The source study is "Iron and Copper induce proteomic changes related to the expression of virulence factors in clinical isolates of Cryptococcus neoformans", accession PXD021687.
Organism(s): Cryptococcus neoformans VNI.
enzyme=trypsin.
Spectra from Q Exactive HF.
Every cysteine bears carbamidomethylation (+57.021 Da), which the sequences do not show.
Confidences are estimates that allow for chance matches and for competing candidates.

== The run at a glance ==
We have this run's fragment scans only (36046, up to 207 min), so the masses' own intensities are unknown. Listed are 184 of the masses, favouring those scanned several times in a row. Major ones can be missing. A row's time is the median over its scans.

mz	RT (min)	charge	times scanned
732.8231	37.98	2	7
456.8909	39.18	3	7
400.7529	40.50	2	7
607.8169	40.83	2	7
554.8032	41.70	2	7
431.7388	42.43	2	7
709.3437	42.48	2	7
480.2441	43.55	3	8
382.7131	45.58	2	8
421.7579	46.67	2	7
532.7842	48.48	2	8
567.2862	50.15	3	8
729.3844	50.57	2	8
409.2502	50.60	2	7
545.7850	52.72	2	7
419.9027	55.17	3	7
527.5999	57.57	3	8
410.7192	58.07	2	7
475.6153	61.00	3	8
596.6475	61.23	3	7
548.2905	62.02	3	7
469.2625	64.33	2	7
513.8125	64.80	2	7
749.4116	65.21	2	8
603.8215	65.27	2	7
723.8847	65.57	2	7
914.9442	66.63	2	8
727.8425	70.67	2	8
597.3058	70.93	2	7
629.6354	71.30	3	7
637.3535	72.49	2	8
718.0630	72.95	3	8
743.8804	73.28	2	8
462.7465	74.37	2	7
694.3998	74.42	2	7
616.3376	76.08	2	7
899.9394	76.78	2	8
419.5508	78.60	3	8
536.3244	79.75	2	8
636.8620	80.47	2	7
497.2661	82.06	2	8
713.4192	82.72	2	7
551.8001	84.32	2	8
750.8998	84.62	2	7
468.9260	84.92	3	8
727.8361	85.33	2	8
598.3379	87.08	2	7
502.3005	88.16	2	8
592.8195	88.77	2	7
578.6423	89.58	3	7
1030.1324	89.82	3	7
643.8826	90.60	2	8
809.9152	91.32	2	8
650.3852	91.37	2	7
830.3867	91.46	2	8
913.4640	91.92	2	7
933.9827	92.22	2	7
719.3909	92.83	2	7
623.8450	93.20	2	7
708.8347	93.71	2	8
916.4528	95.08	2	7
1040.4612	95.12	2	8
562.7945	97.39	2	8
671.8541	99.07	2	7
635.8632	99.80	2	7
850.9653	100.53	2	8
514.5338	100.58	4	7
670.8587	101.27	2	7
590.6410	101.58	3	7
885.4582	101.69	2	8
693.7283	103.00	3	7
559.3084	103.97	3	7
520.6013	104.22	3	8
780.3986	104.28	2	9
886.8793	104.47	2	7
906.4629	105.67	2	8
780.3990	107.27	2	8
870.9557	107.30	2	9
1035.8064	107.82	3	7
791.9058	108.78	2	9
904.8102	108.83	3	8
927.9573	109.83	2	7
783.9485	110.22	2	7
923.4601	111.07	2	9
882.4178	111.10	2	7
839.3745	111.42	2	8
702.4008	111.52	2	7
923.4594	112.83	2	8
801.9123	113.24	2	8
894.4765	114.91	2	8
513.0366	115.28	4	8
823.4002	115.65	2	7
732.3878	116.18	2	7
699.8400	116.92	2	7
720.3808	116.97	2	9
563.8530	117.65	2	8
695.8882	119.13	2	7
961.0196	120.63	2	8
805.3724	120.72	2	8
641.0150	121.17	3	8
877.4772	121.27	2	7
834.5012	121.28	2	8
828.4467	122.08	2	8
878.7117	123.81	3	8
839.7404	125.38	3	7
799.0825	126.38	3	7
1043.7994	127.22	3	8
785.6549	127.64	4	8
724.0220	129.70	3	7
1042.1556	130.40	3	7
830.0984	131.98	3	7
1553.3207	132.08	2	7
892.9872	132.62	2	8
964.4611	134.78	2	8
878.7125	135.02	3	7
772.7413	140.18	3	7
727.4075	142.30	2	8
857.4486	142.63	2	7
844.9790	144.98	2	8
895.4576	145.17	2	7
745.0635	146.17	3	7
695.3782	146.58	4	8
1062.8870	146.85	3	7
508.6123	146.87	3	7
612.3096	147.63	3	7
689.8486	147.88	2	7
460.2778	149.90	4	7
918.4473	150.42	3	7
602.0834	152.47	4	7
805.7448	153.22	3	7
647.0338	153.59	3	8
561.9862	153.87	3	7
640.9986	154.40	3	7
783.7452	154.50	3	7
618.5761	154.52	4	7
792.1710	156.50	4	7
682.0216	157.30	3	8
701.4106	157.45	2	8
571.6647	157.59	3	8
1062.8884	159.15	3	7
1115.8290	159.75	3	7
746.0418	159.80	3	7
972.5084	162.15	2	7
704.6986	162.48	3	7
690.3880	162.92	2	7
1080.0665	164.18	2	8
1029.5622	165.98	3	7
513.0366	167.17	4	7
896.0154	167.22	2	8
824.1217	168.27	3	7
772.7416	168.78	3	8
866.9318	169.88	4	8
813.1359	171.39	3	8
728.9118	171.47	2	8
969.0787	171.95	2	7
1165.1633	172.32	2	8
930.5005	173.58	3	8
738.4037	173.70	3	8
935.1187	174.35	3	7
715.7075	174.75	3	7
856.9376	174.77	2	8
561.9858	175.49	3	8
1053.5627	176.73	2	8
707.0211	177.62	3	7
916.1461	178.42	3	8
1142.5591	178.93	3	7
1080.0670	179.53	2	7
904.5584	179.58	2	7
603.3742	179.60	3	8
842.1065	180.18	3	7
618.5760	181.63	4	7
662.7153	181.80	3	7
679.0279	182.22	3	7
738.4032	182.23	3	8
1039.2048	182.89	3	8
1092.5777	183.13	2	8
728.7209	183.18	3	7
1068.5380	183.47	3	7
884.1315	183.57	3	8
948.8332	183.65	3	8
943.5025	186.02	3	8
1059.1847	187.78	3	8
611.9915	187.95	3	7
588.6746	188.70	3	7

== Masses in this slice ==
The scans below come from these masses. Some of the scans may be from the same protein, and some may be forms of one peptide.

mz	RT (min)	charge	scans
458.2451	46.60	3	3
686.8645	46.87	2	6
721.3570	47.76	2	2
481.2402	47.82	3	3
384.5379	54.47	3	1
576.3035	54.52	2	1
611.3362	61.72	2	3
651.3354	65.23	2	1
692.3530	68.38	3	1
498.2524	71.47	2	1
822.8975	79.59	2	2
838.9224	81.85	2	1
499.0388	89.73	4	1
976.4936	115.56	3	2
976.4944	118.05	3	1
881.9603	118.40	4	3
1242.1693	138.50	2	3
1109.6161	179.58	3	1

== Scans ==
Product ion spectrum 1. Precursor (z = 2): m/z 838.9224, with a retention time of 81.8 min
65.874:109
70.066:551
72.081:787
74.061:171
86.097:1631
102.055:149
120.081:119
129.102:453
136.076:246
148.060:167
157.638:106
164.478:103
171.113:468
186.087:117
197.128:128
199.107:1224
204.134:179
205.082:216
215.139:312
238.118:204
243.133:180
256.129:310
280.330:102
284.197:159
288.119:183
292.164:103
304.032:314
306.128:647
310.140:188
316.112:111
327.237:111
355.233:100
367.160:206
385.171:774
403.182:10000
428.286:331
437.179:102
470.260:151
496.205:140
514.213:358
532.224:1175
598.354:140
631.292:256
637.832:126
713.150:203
Assignment: LGLADKYEGVVEPTGE (0.99)
From: Large subunit ribosomal protein L5e (CNAG_02928, J9VMD3)
Fragment matches:
403.18	y(4)
86.10	imm(L/I)
199.11	PT internal
532.22	y(5)
72.08	imm(V)
385.17	y(4)-H2O
306.13	y(3)
70.07	imm(P)
171.11	b(2)
514.21	y(5)-H2O
256.13	PTG internal
631.29	y(6)
136.08	imm(Y)
205.08	y(2)
238.12	PTG-H2O internal
288.12	y(3)-H2O
74.06	imm(T)
148.06	y(1)
284.20	b(3)
470.26	b(5)
102.06	imm(E)
598.35	b(6)
637.83	b(12)^2
327.24	a(4)
292.16	KY internal
355.23	b(4)

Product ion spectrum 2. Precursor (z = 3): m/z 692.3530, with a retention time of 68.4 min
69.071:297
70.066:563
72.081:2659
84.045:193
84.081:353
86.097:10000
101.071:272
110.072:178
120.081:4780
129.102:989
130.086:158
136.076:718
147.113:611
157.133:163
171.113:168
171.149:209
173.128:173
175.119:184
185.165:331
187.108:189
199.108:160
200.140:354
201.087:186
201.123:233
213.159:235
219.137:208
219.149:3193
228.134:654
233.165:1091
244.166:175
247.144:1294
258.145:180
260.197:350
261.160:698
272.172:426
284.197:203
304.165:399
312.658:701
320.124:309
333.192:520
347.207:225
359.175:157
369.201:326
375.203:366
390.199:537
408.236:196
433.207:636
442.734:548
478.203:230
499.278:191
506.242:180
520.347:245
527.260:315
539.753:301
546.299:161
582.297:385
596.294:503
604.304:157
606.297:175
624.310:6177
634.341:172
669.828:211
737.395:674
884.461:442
Assignment: VFGAMKGASDGGIFIPHNEK (0.99)
From: Large subunit ribosomal protein L5e (CNAG_02928, J9VMD3)
Fragment matches:
86.10	imm(L/I)
624.31	y(5)
120.08	imm(F)
219.15	a(2)
72.08	imm(V)
247.14	b(2)
233.17	IF-CO internal
129.10	y(1)-H2O
312.66	y(5)^2
261.16	IF internal
737.40	y(6)
228.13	GGI internal
147.11	y(1)
70.07	imm(P)
442.73	y(7)^2
390.20	y(3)
596.29	b(13)^2
884.46	y(7)
304.17	b(3)
375.20	b(4)
84.08	imm(K-NH3)
369.20	y(6)^2
527.26	y(4)
539.75	b(12)^2
478.20	PHNE internal
347.21	a(4)
669.83	b(14)^2
84.05	imm(E-H2O)
499.28	y(8)^2
258.15	y(2)-H2O
506.24	b(5)
110.07	imm(H)
606.30	y(5)-H2O
634.34	b(6)
171.11	GI internal
130.09	y(1)-NH3

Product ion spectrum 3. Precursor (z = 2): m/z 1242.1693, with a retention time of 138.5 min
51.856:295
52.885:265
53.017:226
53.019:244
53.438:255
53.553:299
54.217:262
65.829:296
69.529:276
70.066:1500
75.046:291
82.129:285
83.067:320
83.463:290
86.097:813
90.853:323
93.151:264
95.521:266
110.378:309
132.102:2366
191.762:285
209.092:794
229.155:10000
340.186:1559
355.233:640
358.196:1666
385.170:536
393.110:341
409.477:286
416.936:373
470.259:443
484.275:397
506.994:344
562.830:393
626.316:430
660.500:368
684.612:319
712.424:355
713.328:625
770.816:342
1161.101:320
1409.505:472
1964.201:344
Assignment: LGLADKYEGVVEPTGELQLIEPL (0.90)
From: Large subunit ribosomal protein L5e (CNAG_02928, J9VMD3)
Fragment matches:
229.16	y(2)
132.10	y(1)
358.20	y(3)
340.19	y(3)-H2O
70.07	imm(P)
86.10	imm(L/I)
355.23	b(4)
385.17	EPTG internal
470.26	b(5)
626.32	PTGELQ internal
484.28	ELQL internal
712.42	y(6)

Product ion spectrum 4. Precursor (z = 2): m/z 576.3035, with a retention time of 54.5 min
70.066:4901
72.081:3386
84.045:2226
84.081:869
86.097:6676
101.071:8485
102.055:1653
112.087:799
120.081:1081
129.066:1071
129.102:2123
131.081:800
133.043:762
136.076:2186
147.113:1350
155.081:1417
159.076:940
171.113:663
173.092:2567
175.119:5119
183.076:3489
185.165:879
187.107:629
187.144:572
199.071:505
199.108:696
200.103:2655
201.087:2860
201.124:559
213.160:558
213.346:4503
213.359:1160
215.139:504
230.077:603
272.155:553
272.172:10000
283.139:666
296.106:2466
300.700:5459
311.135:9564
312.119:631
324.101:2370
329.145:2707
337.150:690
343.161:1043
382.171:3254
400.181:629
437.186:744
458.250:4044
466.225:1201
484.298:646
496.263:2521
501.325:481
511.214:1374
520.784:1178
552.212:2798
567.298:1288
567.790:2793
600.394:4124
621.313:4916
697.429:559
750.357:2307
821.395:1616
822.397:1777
Assignment: CYLDVGLRR (0.99)
From: Large subunit ribosomal protein L5e (CNAG_02928, J9VMD3)
Fragment matches:
86.10	imm(L/I)
300.70	y(5)^2
175.12	y(1)
600.39	y(5)
72.08	imm(V)
552.21	b(4)
567.79	p-NH3^2
296.11	a(2)
324.10	b(2)
136.08	imm(Y)
567.30	p-H2O^2
112.09	imm(R-NH3)
133.04	a(1)
437.19	b(3)
484.30	y(4)-NH3
501.33	y(4)
Likely co-fragmented peptide: EAQAEYWPR, charge 2, m/z 575.27; its peaks: b(2) 201.09, y(2) 272.17, b(3) 329.15, b(4) 400.18, y(3) 458.25, y(4) 621.31, y(5) 750.36, y(6) 821.40

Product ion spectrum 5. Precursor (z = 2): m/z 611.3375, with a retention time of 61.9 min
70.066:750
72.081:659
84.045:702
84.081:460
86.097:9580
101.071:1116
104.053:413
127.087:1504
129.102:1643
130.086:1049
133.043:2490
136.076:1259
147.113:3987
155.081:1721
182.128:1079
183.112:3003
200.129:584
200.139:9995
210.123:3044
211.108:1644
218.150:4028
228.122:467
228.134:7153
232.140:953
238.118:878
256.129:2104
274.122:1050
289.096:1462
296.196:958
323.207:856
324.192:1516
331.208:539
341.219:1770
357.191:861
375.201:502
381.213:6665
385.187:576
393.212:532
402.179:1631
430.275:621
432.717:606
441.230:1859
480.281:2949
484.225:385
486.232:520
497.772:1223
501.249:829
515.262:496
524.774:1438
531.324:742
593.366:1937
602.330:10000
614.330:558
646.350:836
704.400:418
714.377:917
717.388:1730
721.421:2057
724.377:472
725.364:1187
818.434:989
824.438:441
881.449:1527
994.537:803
Assignment: QVICQIVYAK (0.99)
From: Large subunit ribosomal protein L5e (CNAG_02928, J9VMD3)
Fragment matches:
602.33	p-H2O^2
200.14	a(2)
86.10	imm(L/I)
228.13	b(2)
381.21	y(3)
218.15	y(2)
147.11	y(1)
210.12	b(2)-H2O
480.28	y(4)
133.04	imm(C(cam))
721.42	y(6)
593.37	y(5)
441.23	y(7)^2
341.22	b(3)
211.11	b(2)-NH3
129.10	y(1)-H2O
402.18	ICQ internal
881.45	y(7)
324.19	b(3)-NH3
289.10	CQ internal
136.08	imm(Y)
497.77	y(8)^2
725.36	b(6)-NH3
101.07	a(1)
274.12	IC internal
130.09	y(1)-NH3
323.21	b(3)-H2O
501.25	b(4)
994.54	y(8)
84.05	imm(Q-NH3)
72.08	imm(V)
432.72	y(7)-NH3^2
515.26	ICQI internal
724.38	b(6)-H2O
84.08	imm(K-NH3)
824.44	b(7)-NH3
704.40	y(6)-NH3
484.23	b(4)-NH3

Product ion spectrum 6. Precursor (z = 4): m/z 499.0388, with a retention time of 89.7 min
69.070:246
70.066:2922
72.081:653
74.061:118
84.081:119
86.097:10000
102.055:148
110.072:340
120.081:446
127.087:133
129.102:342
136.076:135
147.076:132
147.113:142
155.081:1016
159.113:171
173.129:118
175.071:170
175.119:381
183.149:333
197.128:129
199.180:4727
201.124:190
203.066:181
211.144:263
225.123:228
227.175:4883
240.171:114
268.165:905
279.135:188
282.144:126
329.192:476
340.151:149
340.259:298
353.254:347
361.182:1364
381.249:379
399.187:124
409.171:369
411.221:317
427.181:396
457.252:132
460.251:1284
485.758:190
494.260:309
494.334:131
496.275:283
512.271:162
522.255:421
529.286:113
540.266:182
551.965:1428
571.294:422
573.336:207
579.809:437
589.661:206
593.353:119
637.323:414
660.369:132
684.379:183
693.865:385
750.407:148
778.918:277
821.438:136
Assignment: ILLPGLIDTHVHLNQPGR (0.99)
From: Allantoinase (CNAG_00934, J9VTY6)
Fragment matches:
86.10	imm(L/I)
227.18	b(2)
199.18	a(2)
70.07	imm(P)
551.97	y(15)^3
155.08	PG internal
268.17	LPG internal
72.08	imm(V)
329.19	y(3)
579.81	y(10)^2
571.29	y(5)
637.32	y(11)^2
693.87	y(12)^2
175.12	y(1)
381.25	LLPG internal
110.07	imm(H)
183.15	LP-CO internal
411.22	y(7)^2
340.26	b(3)
496.28	PGLID internal
778.92	y(14)^2
211.14	LP internal
589.66	y(16)^3
684.38	y(6)
750.41	y(13)^2
821.44	y(7)
127.09	PG-CO internal
457.25	y(4)
494.33	b(5)
74.06	imm(T)
529.29	y(9)^2

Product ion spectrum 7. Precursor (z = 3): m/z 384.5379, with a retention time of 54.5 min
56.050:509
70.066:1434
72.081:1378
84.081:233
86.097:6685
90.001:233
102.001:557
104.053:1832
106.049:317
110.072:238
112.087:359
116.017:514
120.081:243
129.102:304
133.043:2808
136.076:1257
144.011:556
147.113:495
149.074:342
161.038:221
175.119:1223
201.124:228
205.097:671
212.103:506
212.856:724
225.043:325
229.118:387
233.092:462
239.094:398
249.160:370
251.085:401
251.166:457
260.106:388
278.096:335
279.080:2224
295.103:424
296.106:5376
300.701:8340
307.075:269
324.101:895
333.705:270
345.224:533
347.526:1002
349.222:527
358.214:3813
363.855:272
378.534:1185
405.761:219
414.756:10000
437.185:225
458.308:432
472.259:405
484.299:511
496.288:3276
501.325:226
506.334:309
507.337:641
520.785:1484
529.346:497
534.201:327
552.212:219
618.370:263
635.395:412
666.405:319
The same neutral mass as scan 4, in a different charge state and at about the same time. The peaks in common include that scan's b(2), b(3), b(4), y(1), y(4) and y(5)^2.
Assignment: CYLDVGLRR (0.99)
From: Large subunit ribosomal protein L5e (CNAG_02928, J9VMD3)
Fragment matches:
414.76	y(7)^2
300.70	y(5)^2
86.10	imm(L/I)
296.11	a(2)
358.21	y(6)^2
496.29	y(8)^2
133.04	a(1)
72.08	imm(V)
136.08	imm(Y)
175.12	y(1)
378.53	p-H2O^3
324.10	b(2)
484.30	y(4)-NH3
251.17	y(4)^2
229.12	LD internal
112.09	imm(R-NH3)
534.20	b(4)-H2O
201.12	LD-CO internal
501.33	y(4)
437.19	b(3)
552.21	b(4)
Likely co-fragmented peptide: LPNYHAIGIR, charge 3, m/z 385.22; its peaks: y(3) 345.22, y(4) 458.31, y(5) 529.35, y(6) 666.41

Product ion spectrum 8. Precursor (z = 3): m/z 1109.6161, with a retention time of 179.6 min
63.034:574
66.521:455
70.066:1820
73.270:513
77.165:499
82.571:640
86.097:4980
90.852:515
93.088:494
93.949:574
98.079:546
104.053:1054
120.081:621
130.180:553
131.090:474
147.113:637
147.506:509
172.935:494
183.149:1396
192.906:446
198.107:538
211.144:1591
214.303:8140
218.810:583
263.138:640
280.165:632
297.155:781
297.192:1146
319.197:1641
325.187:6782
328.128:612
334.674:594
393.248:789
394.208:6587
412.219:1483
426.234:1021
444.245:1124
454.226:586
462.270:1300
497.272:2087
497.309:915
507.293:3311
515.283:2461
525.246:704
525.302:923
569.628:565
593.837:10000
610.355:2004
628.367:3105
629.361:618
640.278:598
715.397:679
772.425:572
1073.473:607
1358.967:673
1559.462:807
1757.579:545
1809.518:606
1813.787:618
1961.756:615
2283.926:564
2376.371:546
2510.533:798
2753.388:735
Assignment: TGTLAAISGGITTLIDMPLNSIPPTTTLSGLATK (0.60); alternatively another sequence or form (0.40)
From: Allantoinase (CNAG_00934, J9VTY6), if the peptide is right
Fragment matches:
593.84	y(12)^2
325.19	PLN internal
86.10	imm(L/I)
628.37	b(7)
515.28	b(6)
497.27	b(6)-H2O
610.36	b(7)-H2O
70.07	imm(P)
319.20	y(3)
412.22	PLNS internal
444.25	b(5)
104.05	imm(M)
426.23	b(5)-H2O
525.30	PLNSI internal
715.40	b(8)
147.11	y(1)
772.43	b(9)

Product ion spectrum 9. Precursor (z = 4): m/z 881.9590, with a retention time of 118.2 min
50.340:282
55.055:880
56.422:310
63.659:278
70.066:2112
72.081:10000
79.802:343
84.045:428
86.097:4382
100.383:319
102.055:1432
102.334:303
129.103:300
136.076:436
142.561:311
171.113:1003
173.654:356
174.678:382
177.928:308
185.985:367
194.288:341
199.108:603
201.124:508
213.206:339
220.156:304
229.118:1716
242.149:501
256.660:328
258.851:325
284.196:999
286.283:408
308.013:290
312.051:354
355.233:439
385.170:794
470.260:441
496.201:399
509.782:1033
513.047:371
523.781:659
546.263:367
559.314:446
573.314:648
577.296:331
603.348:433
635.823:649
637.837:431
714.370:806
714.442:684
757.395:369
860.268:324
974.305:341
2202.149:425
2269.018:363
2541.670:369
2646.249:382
Compared with scan 1, the neutral mass is about 1847.98 Da heavier. The peaks in common include that scan's b(2), b(3), b(4), b(5) and b(12)^2.
Assignment: LGLADKYEGVVEPTGELQLIEPLGDDEPRPFK (0.90)
From: Large subunit ribosomal protein L5e (CNAG_02928, J9VMD3)
Fragment matches:
72.08	imm(V)
86.10	imm(L/I)
70.07	imm(P)
229.12	VE internal
102.06	imm(E)
171.11	b(2)
284.20	b(3)
385.17	EPTG internal
523.78	b(10)^2
635.82	y(11)^2
573.31	b(11)^2
199.11	PT internal
201.12	VE-CO internal
242.15	LQ internal
470.26	b(5)
355.23	b(4)
136.08	imm(Y)
637.84	b(12)^2
84.05	imm(E-H2O)
129.10	y(1)-H2O

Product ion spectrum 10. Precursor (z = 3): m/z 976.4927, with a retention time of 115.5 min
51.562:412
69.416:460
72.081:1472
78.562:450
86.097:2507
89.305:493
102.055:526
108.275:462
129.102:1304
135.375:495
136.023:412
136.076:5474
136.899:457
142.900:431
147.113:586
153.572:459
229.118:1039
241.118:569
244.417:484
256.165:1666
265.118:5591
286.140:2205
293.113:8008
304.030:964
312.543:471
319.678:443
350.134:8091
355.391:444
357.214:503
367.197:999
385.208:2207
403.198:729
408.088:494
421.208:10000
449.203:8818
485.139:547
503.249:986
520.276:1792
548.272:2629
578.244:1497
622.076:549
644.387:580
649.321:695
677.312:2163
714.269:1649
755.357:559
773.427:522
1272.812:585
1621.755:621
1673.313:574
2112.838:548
Assignment: YEGVVEPTGELQLIEPLGDDEPRPFK (0.90)
From: Large subunit ribosomal protein L5e (CNAG_02928, J9VMD3)
Fragment matches:
421.21	a(4)
449.20	b(4)
350.13	b(3)
293.11	b(2)
265.12	a(2)
136.08	imm(Y)
548.27	b(5)
86.10	imm(L/I)
385.21	EGVV internal
286.14	EGV internal
677.31	b(6)
520.28	a(5)
256.17	GVV internal
72.08	imm(V)
129.10	y(1)-H2O
229.12	VE internal
649.32	a(6)
147.11	y(1)
644.39	y(5)
102.06	imm(E)
773.43	y(6)

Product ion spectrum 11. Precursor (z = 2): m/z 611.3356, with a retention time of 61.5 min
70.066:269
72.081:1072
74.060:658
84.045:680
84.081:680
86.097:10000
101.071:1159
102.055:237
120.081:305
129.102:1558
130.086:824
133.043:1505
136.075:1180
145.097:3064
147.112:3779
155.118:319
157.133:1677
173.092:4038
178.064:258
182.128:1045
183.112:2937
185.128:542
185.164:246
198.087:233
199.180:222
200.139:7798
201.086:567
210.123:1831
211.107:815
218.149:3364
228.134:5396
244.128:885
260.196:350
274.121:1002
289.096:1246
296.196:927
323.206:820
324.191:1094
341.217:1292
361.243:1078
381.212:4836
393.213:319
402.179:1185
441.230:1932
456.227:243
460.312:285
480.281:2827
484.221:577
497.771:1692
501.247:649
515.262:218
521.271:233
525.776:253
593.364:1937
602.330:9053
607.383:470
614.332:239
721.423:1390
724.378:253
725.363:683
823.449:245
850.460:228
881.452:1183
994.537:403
The same precursor as scan 5 and at about the same time. Recurring here: that scan's y(3), y(4), y(5), y(6), y(7), y(7)^2, y(8) and y(8)^2.
Assignment: QVICQIVYAK (0.99)
From: Large subunit ribosomal protein L5e (CNAG_02928, J9VMD3)
Fragment matches:
86.10	imm(L/I)
602.33	p-H2O^2
200.14	a(2)
228.13	b(2)
381.21	y(3)
147.11	y(1)
218.15	y(2)
480.28	y(4)
593.36	y(5)
441.23	y(7)^2
210.12	b(2)-H2O
497.77	y(8)^2
129.10	y(1)-H2O
133.04	imm(C(cam))
721.42	y(6)
341.22	b(3)
289.10	CQ internal
402.18	ICQ internal
881.45	y(7)
136.08	imm(Y)
101.07	a(1)
324.19	b(3)-NH3
72.08	imm(V)
274.12	IC internal
130.09	y(1)-NH3
323.21	b(3)-H2O
211.11	b(2)-NH3
725.36	b(6)-NH3
84.05	imm(Q-NH3)
84.08	imm(K-NH3)
501.25	b(4)
484.22	b(4)-NH3
994.54	y(8)
724.38	b(6)-H2O
823.45	b(7)-H2O
515.26	ICQI internal

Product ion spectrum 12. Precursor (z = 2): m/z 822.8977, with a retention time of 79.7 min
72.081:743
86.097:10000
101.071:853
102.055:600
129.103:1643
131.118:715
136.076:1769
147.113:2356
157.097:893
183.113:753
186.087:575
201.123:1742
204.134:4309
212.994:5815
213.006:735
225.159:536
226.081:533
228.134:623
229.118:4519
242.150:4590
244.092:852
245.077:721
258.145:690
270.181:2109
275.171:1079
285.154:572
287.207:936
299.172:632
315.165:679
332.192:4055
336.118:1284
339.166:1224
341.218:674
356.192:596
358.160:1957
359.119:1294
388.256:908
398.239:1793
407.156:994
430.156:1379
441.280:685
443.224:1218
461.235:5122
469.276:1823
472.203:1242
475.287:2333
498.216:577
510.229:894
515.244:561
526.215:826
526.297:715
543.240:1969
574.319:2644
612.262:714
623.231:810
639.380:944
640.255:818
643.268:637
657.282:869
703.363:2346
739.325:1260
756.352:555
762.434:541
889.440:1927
Assignment: LDENANVWEIEQGK (0.99)
From: Allantoinase (CNAG_00934, J9VTY6)
Fragment matches:
86.10	imm(L/I)
461.24	y(4)
229.12	b(2)
204.13	y(2)
332.19	y(3)
574.32	y(5)
147.11	y(1)
703.36	y(6)
543.24	b(5)
358.16	b(3)
889.44	y(7)
201.12	a(2)
129.10	y(1)-H2O
430.16	DENA internal
359.12	DEN internal
739.33	b(7)-NH3
472.20	b(4)
443.22	y(4)-H2O
657.28	b(6)
101.07	imm(Q)
244.09	EN internal
526.22	b(5)-NH3
640.26	b(6)-NH3
72.08	imm(V)
245.08	DE internal
315.17	y(3)-NH3
102.06	imm(E)
186.09	NA internal
285.15	ANV internal
515.24	a(5)
756.35	b(7)
226.08	EN-H2O internal

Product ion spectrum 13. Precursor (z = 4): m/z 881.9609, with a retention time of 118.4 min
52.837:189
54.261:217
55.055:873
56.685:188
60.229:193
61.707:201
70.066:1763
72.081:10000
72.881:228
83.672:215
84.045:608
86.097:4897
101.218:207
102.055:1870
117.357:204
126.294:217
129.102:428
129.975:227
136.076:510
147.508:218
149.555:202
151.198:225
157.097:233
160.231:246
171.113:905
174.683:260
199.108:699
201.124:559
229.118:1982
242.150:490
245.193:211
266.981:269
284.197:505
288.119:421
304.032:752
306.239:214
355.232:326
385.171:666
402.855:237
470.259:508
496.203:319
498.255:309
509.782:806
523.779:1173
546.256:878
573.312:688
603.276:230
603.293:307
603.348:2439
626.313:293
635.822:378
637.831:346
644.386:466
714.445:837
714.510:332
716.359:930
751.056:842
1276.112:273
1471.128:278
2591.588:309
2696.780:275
The same precursor as scan 9 and at about the same time. Shared peaks include that scan's b(2), b(3), b(4), b(5), b(10)^2, b(11)^2, b(12)^2 and y(11)^2.
Assignment: LGLADKYEGVVEPTGELQLIEPLGDDEPRPFK (0.90)
From: Large subunit ribosomal protein L5e (CNAG_02928, J9VMD3)
Fragment matches:
72.08	imm(V)
86.10	imm(L/I)
229.12	VE internal
102.06	imm(E)
70.07	imm(P)
523.78	b(10)^2
171.11	b(2)
751.06	y(20)^3
199.11	PT internal
573.31	b(11)^2
385.17	EPTG internal
84.05	imm(E-H2O)
201.12	VE-CO internal
136.08	imm(Y)
470.26	b(5)
284.20	b(3)
242.15	LQ internal
644.39	y(5)
129.10	y(1)-H2O
288.12	TGE internal
635.82	y(11)^2
637.83	b(12)^2
355.23	b(4)
498.26	PTGEL internal
626.31	PTGELQ internal
157.10	GV internal

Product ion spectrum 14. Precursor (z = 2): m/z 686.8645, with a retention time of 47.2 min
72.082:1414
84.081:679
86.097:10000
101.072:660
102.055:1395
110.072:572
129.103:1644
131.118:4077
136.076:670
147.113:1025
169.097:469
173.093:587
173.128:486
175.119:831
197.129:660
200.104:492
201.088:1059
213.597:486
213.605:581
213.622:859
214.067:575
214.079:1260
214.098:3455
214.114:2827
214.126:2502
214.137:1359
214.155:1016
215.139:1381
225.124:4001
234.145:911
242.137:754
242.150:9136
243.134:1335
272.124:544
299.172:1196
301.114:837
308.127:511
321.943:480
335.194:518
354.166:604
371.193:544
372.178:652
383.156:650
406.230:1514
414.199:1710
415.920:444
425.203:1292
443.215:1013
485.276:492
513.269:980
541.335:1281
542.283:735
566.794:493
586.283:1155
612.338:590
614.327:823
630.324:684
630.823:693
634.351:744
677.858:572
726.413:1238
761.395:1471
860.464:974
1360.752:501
Assignment: LQGDVVFAHATSK (0.99)
From: Large subunit ribosomal protein L5e (CNAG_02928, J9VMD3)
Fragment matches:
86.10	imm(L/I)
242.15	b(2)
225.12	b(2)-NH3
414.20	b(4)
129.10	y(1)-H2O
406.23	y(4)
761.40	y(7)
72.08	imm(V)
299.17	b(3)
147.11	y(1)
214.16	a(2)
513.27	b(5)
860.46	y(8)
234.15	y(2)
301.11	QGD internal
614.33	y(6)
630.82	y(12)^2+i
630.32	y(12)^2
84.08	imm(K-NH3)
101.07	imm(Q)
612.34	b(6)
173.09	AT internal
110.07	imm(H)
677.86	p-H2O^2
272.12	GDV internal
371.19	GDVV internal
335.19	y(3)
485.28	a(5)

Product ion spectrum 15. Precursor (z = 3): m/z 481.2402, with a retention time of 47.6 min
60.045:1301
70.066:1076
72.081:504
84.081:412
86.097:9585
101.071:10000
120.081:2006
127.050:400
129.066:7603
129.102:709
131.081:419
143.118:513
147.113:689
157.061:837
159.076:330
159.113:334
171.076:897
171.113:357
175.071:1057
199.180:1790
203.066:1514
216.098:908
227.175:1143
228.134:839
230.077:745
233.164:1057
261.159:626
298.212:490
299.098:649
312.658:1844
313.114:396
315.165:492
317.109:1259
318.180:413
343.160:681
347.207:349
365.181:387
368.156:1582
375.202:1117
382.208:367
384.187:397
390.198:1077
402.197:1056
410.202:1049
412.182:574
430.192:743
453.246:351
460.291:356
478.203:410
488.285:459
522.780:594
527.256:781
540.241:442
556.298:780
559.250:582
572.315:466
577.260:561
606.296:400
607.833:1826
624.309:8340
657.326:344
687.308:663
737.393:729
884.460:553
Against scan 2, this peptide measures about 633.34 Da lighter. The peaks in common include that scan's y(1), y(3), y(4), y(5), y(5)^2, y(6) and y(7).
Assignment: GASDGGIFIPHNEK (0.99)
From: Large subunit ribosomal protein L5e (CNAG_02928, J9VMD3)
Fragment matches:
101.07	a(2)
86.10	imm(L/I)
624.31	y(5)
129.07	b(2)
120.08	imm(F)
312.66	y(5)^2
203.07	SD internal
60.05	imm(S)
317.11	SDGG internal
375.20	GGIF internal
390.20	y(3)
70.07	imm(P)
175.07	SD-CO internal
233.16	IF-CO internal
216.10	b(3)
228.13	GGI internal
527.26	y(4)
556.30	y(10)^2
230.08	DGG internal
737.39	y(6)
129.10	y(1)-H2O
147.11	y(1)
343.16	DGGI internal
687.31	b(8)-H2O
261.16	IF internal
884.46	y(7)
143.12	GI-CO internal
540.24	b(7)-H2O
131.08	AS-CO internal
318.18	GIF internal
84.08	imm(K-NH3)
478.20	PHNE internal
606.30	y(5)-H2O
313.11	b(4)-H2O
171.11	GI internal
657.33	y(12)^2
159.08	AS internal

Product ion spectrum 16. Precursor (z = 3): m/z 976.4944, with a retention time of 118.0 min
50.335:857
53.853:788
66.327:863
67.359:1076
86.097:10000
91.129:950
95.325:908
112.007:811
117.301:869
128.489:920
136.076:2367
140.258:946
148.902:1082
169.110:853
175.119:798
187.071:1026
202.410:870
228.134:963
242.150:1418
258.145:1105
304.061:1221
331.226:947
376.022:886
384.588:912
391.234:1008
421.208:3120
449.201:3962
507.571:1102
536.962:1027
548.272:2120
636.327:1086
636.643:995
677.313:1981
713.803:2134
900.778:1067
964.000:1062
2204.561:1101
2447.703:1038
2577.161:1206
The same precursor as scan 10, but 3 min later. The peaks in common include scan 10's b(4), b(5) and b(6).
Assignment: YEGVVEPTGELQLIEPLGDDEPRPFK (0.60); alternatively another sequence or form (0.40)
From: Large subunit ribosomal protein L5e (CNAG_02928, J9VMD3), if the peptide is right
Fragment matches:
86.10	imm(L/I)
449.20	b(4)
421.21	a(4)
136.08	imm(Y)
548.27	b(5)
677.31	b(6)
391.23	y(3)

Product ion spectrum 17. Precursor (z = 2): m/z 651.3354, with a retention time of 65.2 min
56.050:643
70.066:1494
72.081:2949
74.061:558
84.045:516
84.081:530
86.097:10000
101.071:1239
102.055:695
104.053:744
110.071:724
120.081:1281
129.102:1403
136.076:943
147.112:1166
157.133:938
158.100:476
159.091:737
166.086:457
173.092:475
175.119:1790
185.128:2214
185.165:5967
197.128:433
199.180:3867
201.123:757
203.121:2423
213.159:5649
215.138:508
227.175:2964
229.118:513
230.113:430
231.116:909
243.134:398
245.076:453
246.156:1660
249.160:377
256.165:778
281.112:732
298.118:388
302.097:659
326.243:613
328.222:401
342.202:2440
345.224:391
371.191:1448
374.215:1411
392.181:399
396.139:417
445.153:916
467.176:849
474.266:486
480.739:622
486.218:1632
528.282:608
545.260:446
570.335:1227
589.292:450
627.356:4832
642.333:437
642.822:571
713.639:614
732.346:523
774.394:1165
Assignment: IVEWM(ox)GPVQAR (0.99)
From: Allantoinase (CNAG_00934, J9VTY6)
Fragment matches:
86.10	imm(L/I)
185.17	a(2)
213.16	b(2)
627.36	y(6)
72.08	imm(V)
342.20	b(3)
175.12	y(1)
246.16	y(2)
70.07	imm(P)
374.22	y(3)
101.07	imm(Q)
570.34	y(5)
774.39	y(7)
201.12	VE-CO internal
104.05	imm(M)
159.09	imm(W)
102.06	imm(E)
480.74	y(8)^2
528.28	b(4)
642.82	p-NH3^2
84.05	imm(E-H2O)
229.12	VE internal
545.26	y(9)^2
642.33	p-H2O^2
197.13	PV internal

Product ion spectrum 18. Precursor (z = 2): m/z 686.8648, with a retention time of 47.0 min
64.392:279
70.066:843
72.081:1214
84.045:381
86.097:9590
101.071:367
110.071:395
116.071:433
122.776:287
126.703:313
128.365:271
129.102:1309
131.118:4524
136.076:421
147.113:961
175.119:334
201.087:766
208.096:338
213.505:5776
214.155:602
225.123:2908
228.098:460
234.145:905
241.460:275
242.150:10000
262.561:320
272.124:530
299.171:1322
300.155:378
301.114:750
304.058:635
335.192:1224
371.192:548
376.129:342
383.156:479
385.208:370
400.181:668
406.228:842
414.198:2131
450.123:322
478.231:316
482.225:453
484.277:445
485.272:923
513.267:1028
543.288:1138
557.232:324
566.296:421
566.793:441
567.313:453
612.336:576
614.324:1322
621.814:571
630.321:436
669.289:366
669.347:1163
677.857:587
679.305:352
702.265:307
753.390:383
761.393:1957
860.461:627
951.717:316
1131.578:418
The same precursor as scan 14 and at about the same time. Recurring here: that scan's y(1), y(2), y(3), y(4), y(6), y(7), y(8) and y(12)^2.
Assignment: LQGDVVFAHATSK (0.99)
From: Large subunit ribosomal protein L5e (CNAG_02928, J9VMD3)
Fragment matches:
242.15	b(2)
86.10	imm(L/I)
225.12	b(2)-NH3
414.20	b(4)
761.39	y(7)
299.17	b(3)
614.32	y(6)
129.10	y(1)-H2O
335.19	y(3)
72.08	imm(V)
543.29	y(5)
513.27	b(5)
147.11	y(1)
485.27	a(5)
234.15	y(2)
406.23	y(4)
301.11	QGD internal
400.18	QGDV internal
860.46	y(8)
214.16	a(2)
677.86	p-H2O^2
612.34	b(6)
621.81	y(12)-NH3^2
371.19	GDVV internal
272.12	GDV internal
566.79	y(11)^2+i
630.32	y(12)^2
566.30	y(11)^2
1131.58	y(11)
110.07	imm(H)
84.05	imm(Q-NH3)
101.07	imm(Q)

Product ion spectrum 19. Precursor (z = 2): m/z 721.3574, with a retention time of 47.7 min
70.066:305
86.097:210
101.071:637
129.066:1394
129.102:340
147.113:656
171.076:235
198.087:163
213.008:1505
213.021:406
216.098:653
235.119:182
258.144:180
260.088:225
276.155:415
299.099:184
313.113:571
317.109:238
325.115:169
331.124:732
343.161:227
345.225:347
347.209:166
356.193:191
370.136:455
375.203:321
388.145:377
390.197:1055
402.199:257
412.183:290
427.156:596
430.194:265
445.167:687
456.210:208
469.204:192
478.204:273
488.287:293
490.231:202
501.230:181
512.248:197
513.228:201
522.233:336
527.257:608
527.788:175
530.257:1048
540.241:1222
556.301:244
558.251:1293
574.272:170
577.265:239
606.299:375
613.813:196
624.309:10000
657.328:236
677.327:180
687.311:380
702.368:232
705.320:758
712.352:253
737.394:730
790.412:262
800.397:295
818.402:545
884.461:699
Same neutral mass as scan 15, at another charge and at about the same time. Shared peaks include that scan's y(1), y(3), y(4), y(5), y(6), y(7), y(10)^2 and y(12)^2.
Assignment: GASDGGIFIPHNEK (0.99)
From: Large subunit ribosomal protein L5e (CNAG_02928, J9VMD3)
Fragment matches:
624.31	y(5)
129.07	b(2)
558.25	b(7)
540.24	b(7)-H2O
390.20	y(3)
530.26	a(7)
705.32	b(8)
331.12	b(4)
737.39	y(6)
884.46	y(7)
445.17	b(6)
147.11	y(1)
216.10	b(3)
101.07	a(2)
527.26	y(4)
427.16	b(6)-H2O
313.11	b(4)-H2O
818.40	b(9)
370.14	b(5)-H2O
276.16	y(2)
687.31	b(8)-H2O
388.15	b(5)
606.30	y(5)-H2O
129.10	y(1)-H2O
375.20	GGIF internal
70.07	imm(P)
800.40	b(9)-H2O
478.20	PHNE internal
790.41	a(9)
712.35	p-H2O^2
556.30	y(10)^2
317.11	SDGG internal
657.33	y(12)^2
343.16	DGGI internal
260.09	SDG internal
86.10	imm(L/I)
613.81	y(11)^2
235.12	PH internal
258.14	y(2)-H2O
677.33	a(8)
527.79	y(9)^2
198.09	b(3)-H2O

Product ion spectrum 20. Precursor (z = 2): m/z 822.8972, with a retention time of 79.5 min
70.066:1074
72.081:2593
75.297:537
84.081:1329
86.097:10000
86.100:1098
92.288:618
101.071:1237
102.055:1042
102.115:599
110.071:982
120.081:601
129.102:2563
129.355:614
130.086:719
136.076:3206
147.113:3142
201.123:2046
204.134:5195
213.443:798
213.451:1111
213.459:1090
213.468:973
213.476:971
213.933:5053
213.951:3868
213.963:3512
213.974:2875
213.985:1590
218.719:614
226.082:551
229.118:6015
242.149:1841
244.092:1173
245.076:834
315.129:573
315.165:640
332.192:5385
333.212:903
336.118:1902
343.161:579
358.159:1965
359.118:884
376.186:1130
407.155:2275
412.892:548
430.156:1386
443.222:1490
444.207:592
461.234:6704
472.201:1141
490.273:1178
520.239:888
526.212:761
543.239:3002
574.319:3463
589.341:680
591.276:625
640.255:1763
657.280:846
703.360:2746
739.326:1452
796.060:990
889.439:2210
The same precursor as scan 12 and at about the same time. The peaks in common include that scan's b(6), y(1), y(2), y(3), y(4), y(5), y(6) and y(7).
Assignment: LDENANVWEIEQGK (0.99)
From: Allantoinase (CNAG_00934, J9VTY6)
Fragment matches:
86.10	imm(L/I)
461.23	y(4)
229.12	b(2)
332.19	y(3)
204.13	y(2)
574.32	y(5)
147.11	y(1)
543.24	b(5)
703.36	y(6)
72.08	imm(V)
129.10	y(1)-H2O
889.44	y(7)
201.12	a(2)
358.16	b(3)
640.26	b(6)-NH3
443.22	y(4)-H2O
739.33	b(7)-NH3
430.16	DENA internal
84.08	imm(K-NH3)
101.07	imm(Q)
244.09	EN internal
472.20	b(4)
102.06	imm(E)
359.12	DEN internal
657.28	b(6)
245.08	DE internal
526.21	b(5)-NH3
130.09	y(1)-NH3
315.17	y(3)-NH3
444.21	y(4)-NH3
315.13	ENA internal
226.08	EN-H2O internal

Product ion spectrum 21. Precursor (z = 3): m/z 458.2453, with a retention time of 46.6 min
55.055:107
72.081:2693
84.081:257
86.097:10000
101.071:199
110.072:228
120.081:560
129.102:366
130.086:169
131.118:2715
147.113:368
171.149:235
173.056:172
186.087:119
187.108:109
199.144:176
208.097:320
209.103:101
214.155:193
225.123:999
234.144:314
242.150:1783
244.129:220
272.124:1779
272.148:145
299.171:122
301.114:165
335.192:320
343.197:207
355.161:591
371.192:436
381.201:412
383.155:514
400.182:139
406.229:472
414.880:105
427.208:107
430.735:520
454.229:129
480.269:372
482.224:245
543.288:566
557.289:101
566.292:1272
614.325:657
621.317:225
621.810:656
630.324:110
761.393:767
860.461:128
The same neutral mass as scan 14, at another charge. The peaks in common include scan 14's y(1), y(2), y(3), y(4), y(6), y(7), y(8) and y(12)^2.
Assignment: LQGDVVFAHATSK (0.99)
From: Large subunit ribosomal protein L5e (CNAG_02928, J9VMD3)
Fragment matches:
86.10	imm(L/I)
72.08	imm(V)
242.15	b(2)
272.12	GDV internal
566.29	y(11)^2
225.12	b(2)-NH3
761.39	y(7)
614.33	y(6)
621.81	y(12)-NH3^2
543.29	y(5)
120.08	imm(F)
430.74	y(8)^2
406.23	y(4)
371.19	GDVV internal
381.20	y(7)^2
480.27	y(9)^2
147.11	y(1)
129.10	y(1)-H2O
335.19	y(3)
234.14	y(2)
84.08	imm(K-NH3)
171.15	VV-CO internal
110.07	imm(H)
621.32	y(12)-H2O^2
101.07	imm(Q)
214.16	a(2)
199.14	VV internal
173.06	GD internal
130.09	y(1)-NH3
301.11	QGD internal
272.15	y(5)^2
400.18	QGDV internal
860.46	y(8)
299.17	b(3)
186.09	QG internal
630.32	y(12)^2
427.21	FAHA internal
557.29	y(11)-H2O^2
209.10	AH internal

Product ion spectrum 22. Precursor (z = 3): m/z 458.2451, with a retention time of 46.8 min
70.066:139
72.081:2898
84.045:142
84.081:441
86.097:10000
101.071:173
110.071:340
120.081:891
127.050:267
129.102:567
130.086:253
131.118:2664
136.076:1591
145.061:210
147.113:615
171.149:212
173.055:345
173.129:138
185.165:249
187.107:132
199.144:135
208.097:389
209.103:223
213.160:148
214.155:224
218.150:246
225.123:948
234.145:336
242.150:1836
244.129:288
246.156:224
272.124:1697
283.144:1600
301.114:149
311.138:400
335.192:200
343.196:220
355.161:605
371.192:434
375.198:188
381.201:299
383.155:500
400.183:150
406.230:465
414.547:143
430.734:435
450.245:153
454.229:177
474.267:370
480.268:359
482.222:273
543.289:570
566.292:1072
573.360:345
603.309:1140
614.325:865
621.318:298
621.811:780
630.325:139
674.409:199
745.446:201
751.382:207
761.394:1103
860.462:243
Same precursor as scan 21 and at about the same time. The peaks in common include that scan's y(6), y(7), y(7)^2, y(8), y(8)^2, y(9)^2, y(11)^2 and y(12)^2.
Assignment: LQGDVVFAHATSK (0.99)
From: Large subunit ribosomal protein L5e (CNAG_02928, J9VMD3)
Fragment matches:
86.10	imm(L/I)
72.08	imm(V)
242.15	b(2)
272.12	GDV internal
761.39	y(7)
566.29	y(11)^2
225.12	b(2)-NH3
120.08	imm(F)
614.33	y(6)
621.81	y(12)-NH3^2
147.11	y(1)
543.29	y(5)
129.10	y(1)-H2O
406.23	y(4)
84.08	imm(K-NH3)
430.73	y(8)^2
371.19	GDVV internal
480.27	y(9)^2
173.06	GD internal
110.07	imm(H)
234.15	y(2)
381.20	y(7)^2
621.32	y(12)-H2O^2
130.09	y(1)-NH3
860.46	y(8)
214.16	a(2)
209.10	AH internal
171.15	VV-CO internal
145.06	GD-CO internal
335.19	y(3)
101.07	imm(Q)
400.18	QGDV internal
301.11	QGD internal
84.05	imm(Q-NH3)
630.33	y(12)^2
199.14	VV internal

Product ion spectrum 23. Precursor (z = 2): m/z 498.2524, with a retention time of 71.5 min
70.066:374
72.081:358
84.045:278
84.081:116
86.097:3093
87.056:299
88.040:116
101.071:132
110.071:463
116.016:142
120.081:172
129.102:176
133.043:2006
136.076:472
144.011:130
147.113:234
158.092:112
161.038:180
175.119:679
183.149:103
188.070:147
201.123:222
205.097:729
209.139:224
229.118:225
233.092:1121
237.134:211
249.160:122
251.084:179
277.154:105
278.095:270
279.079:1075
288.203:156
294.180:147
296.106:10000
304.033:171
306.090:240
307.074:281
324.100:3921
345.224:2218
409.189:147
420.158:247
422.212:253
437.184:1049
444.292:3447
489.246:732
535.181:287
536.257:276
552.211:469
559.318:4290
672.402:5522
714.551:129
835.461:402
Against scan 7, the neutral mass is about 156.10 Da lighter. Shared peaks include that scan's b(2), b(3), b(4) and y(1). Shifted by that mass: scan 7's y(4) to 345.22 (y(3) here).
Assignment: CYLDVGLR (0.99)
From: Large subunit ribosomal protein L5e (CNAG_02928, J9VMD3)
Fragment matches:
296.11	a(2)
672.40	y(6)
559.32	y(5)
324.10	b(2)
444.29	y(4)
86.10	imm(L/I)
345.22	y(3)
133.04	a(1)
437.18	b(3)
489.25	p-H2O^2
175.12	y(1)
136.08	imm(Y)
552.21	b(4)
835.46	y(7)
72.08	imm(V)
306.09	b(2)-H2O
229.12	LD internal
201.12	LD-CO internal
288.20	y(2)
409.19	a(3)
249.16	YL-CO internal
88.04	imm(D)
158.09	y(1)-NH3
277.15	YL internal

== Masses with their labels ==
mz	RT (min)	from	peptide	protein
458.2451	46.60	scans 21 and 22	LQGDVVFAHATSK	Large subunit ribosomal protein L5e (J9VMD3)
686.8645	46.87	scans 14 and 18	LQGDVVFAHATSK	Large subunit ribosomal protein L5e (J9VMD3)
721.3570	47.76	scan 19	GASDGGIFIPHNEK	Large subunit ribosomal protein L5e (J9VMD3)
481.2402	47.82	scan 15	GASDGGIFIPHNEK	Large subunit ribosomal protein L5e (J9VMD3)
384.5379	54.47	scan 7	CYLDVGLRR	Large subunit ribosomal protein L5e (J9VMD3)
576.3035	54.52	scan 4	CYLDVGLRR	Large subunit ribosomal protein L5e (J9VMD3)
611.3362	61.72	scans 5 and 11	QVICQIVYAK	Large subunit ribosomal protein L5e (J9VMD3)
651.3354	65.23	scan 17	IVEWM(ox)GPVQAR	Allantoinase (J9VTY6)
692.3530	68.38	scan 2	VFGAMKGASDGGIFIPHNEK	Large subunit ribosomal protein L5e (J9VMD3)
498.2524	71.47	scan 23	CYLDVGLR	Large subunit ribosomal protein L5e (J9VMD3)
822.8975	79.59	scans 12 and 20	LDENANVWEIEQGK	Allantoinase (J9VTY6)
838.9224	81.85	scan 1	LGLADKYEGVVEPTGE	Large subunit ribosomal protein L5e (J9VMD3)
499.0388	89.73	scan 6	ILLPGLIDTHVHLNQPGR	Allantoinase (J9VTY6)
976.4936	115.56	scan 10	YEGVVEPTGELQLIEPLGDDEPRPFK	Large subunit ribosomal protein L5e (J9VMD3)
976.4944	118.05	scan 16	YEGVVEPTGELQLIEPLGDDEPRPFK (uncertain)	Large subunit ribosomal protein L5e (J9VMD3), if the peptide is right
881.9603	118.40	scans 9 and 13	LGLADKYEGVVEPTGELQLIEPLGDDEPRPFK	Large subunit ribosomal protein L5e (J9VMD3)
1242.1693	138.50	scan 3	LGLADKYEGVVEPTGELQLIEPL	Large subunit ribosomal protein L5e (J9VMD3)
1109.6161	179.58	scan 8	TGTLAAISGGITTLIDMPLNSIPPTTTLSGLATK (uncertain)	Allantoinase (J9VTY6), if the peptide is right

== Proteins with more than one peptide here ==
- Scans 1, 2, 3, 4, 5, 7, 9, 10, 11, 13, 14, 15, 18, 19, 21, 22 and 23: 10 peptides of Large subunit ribosomal protein L5e (CNAG_02928, J9VMD3). These scans cover residues 59-81, 113-153 and 160-179 of its 304 residues. Scan 16 may belong here too.
- Scans 6, 12, 17 and 20: 3 peptides of Allantoinase (CNAG_00934, J9VTY6). These scans cover residues 43-74 and 390-400 of its 478 residues. Scan 8 may belong here too.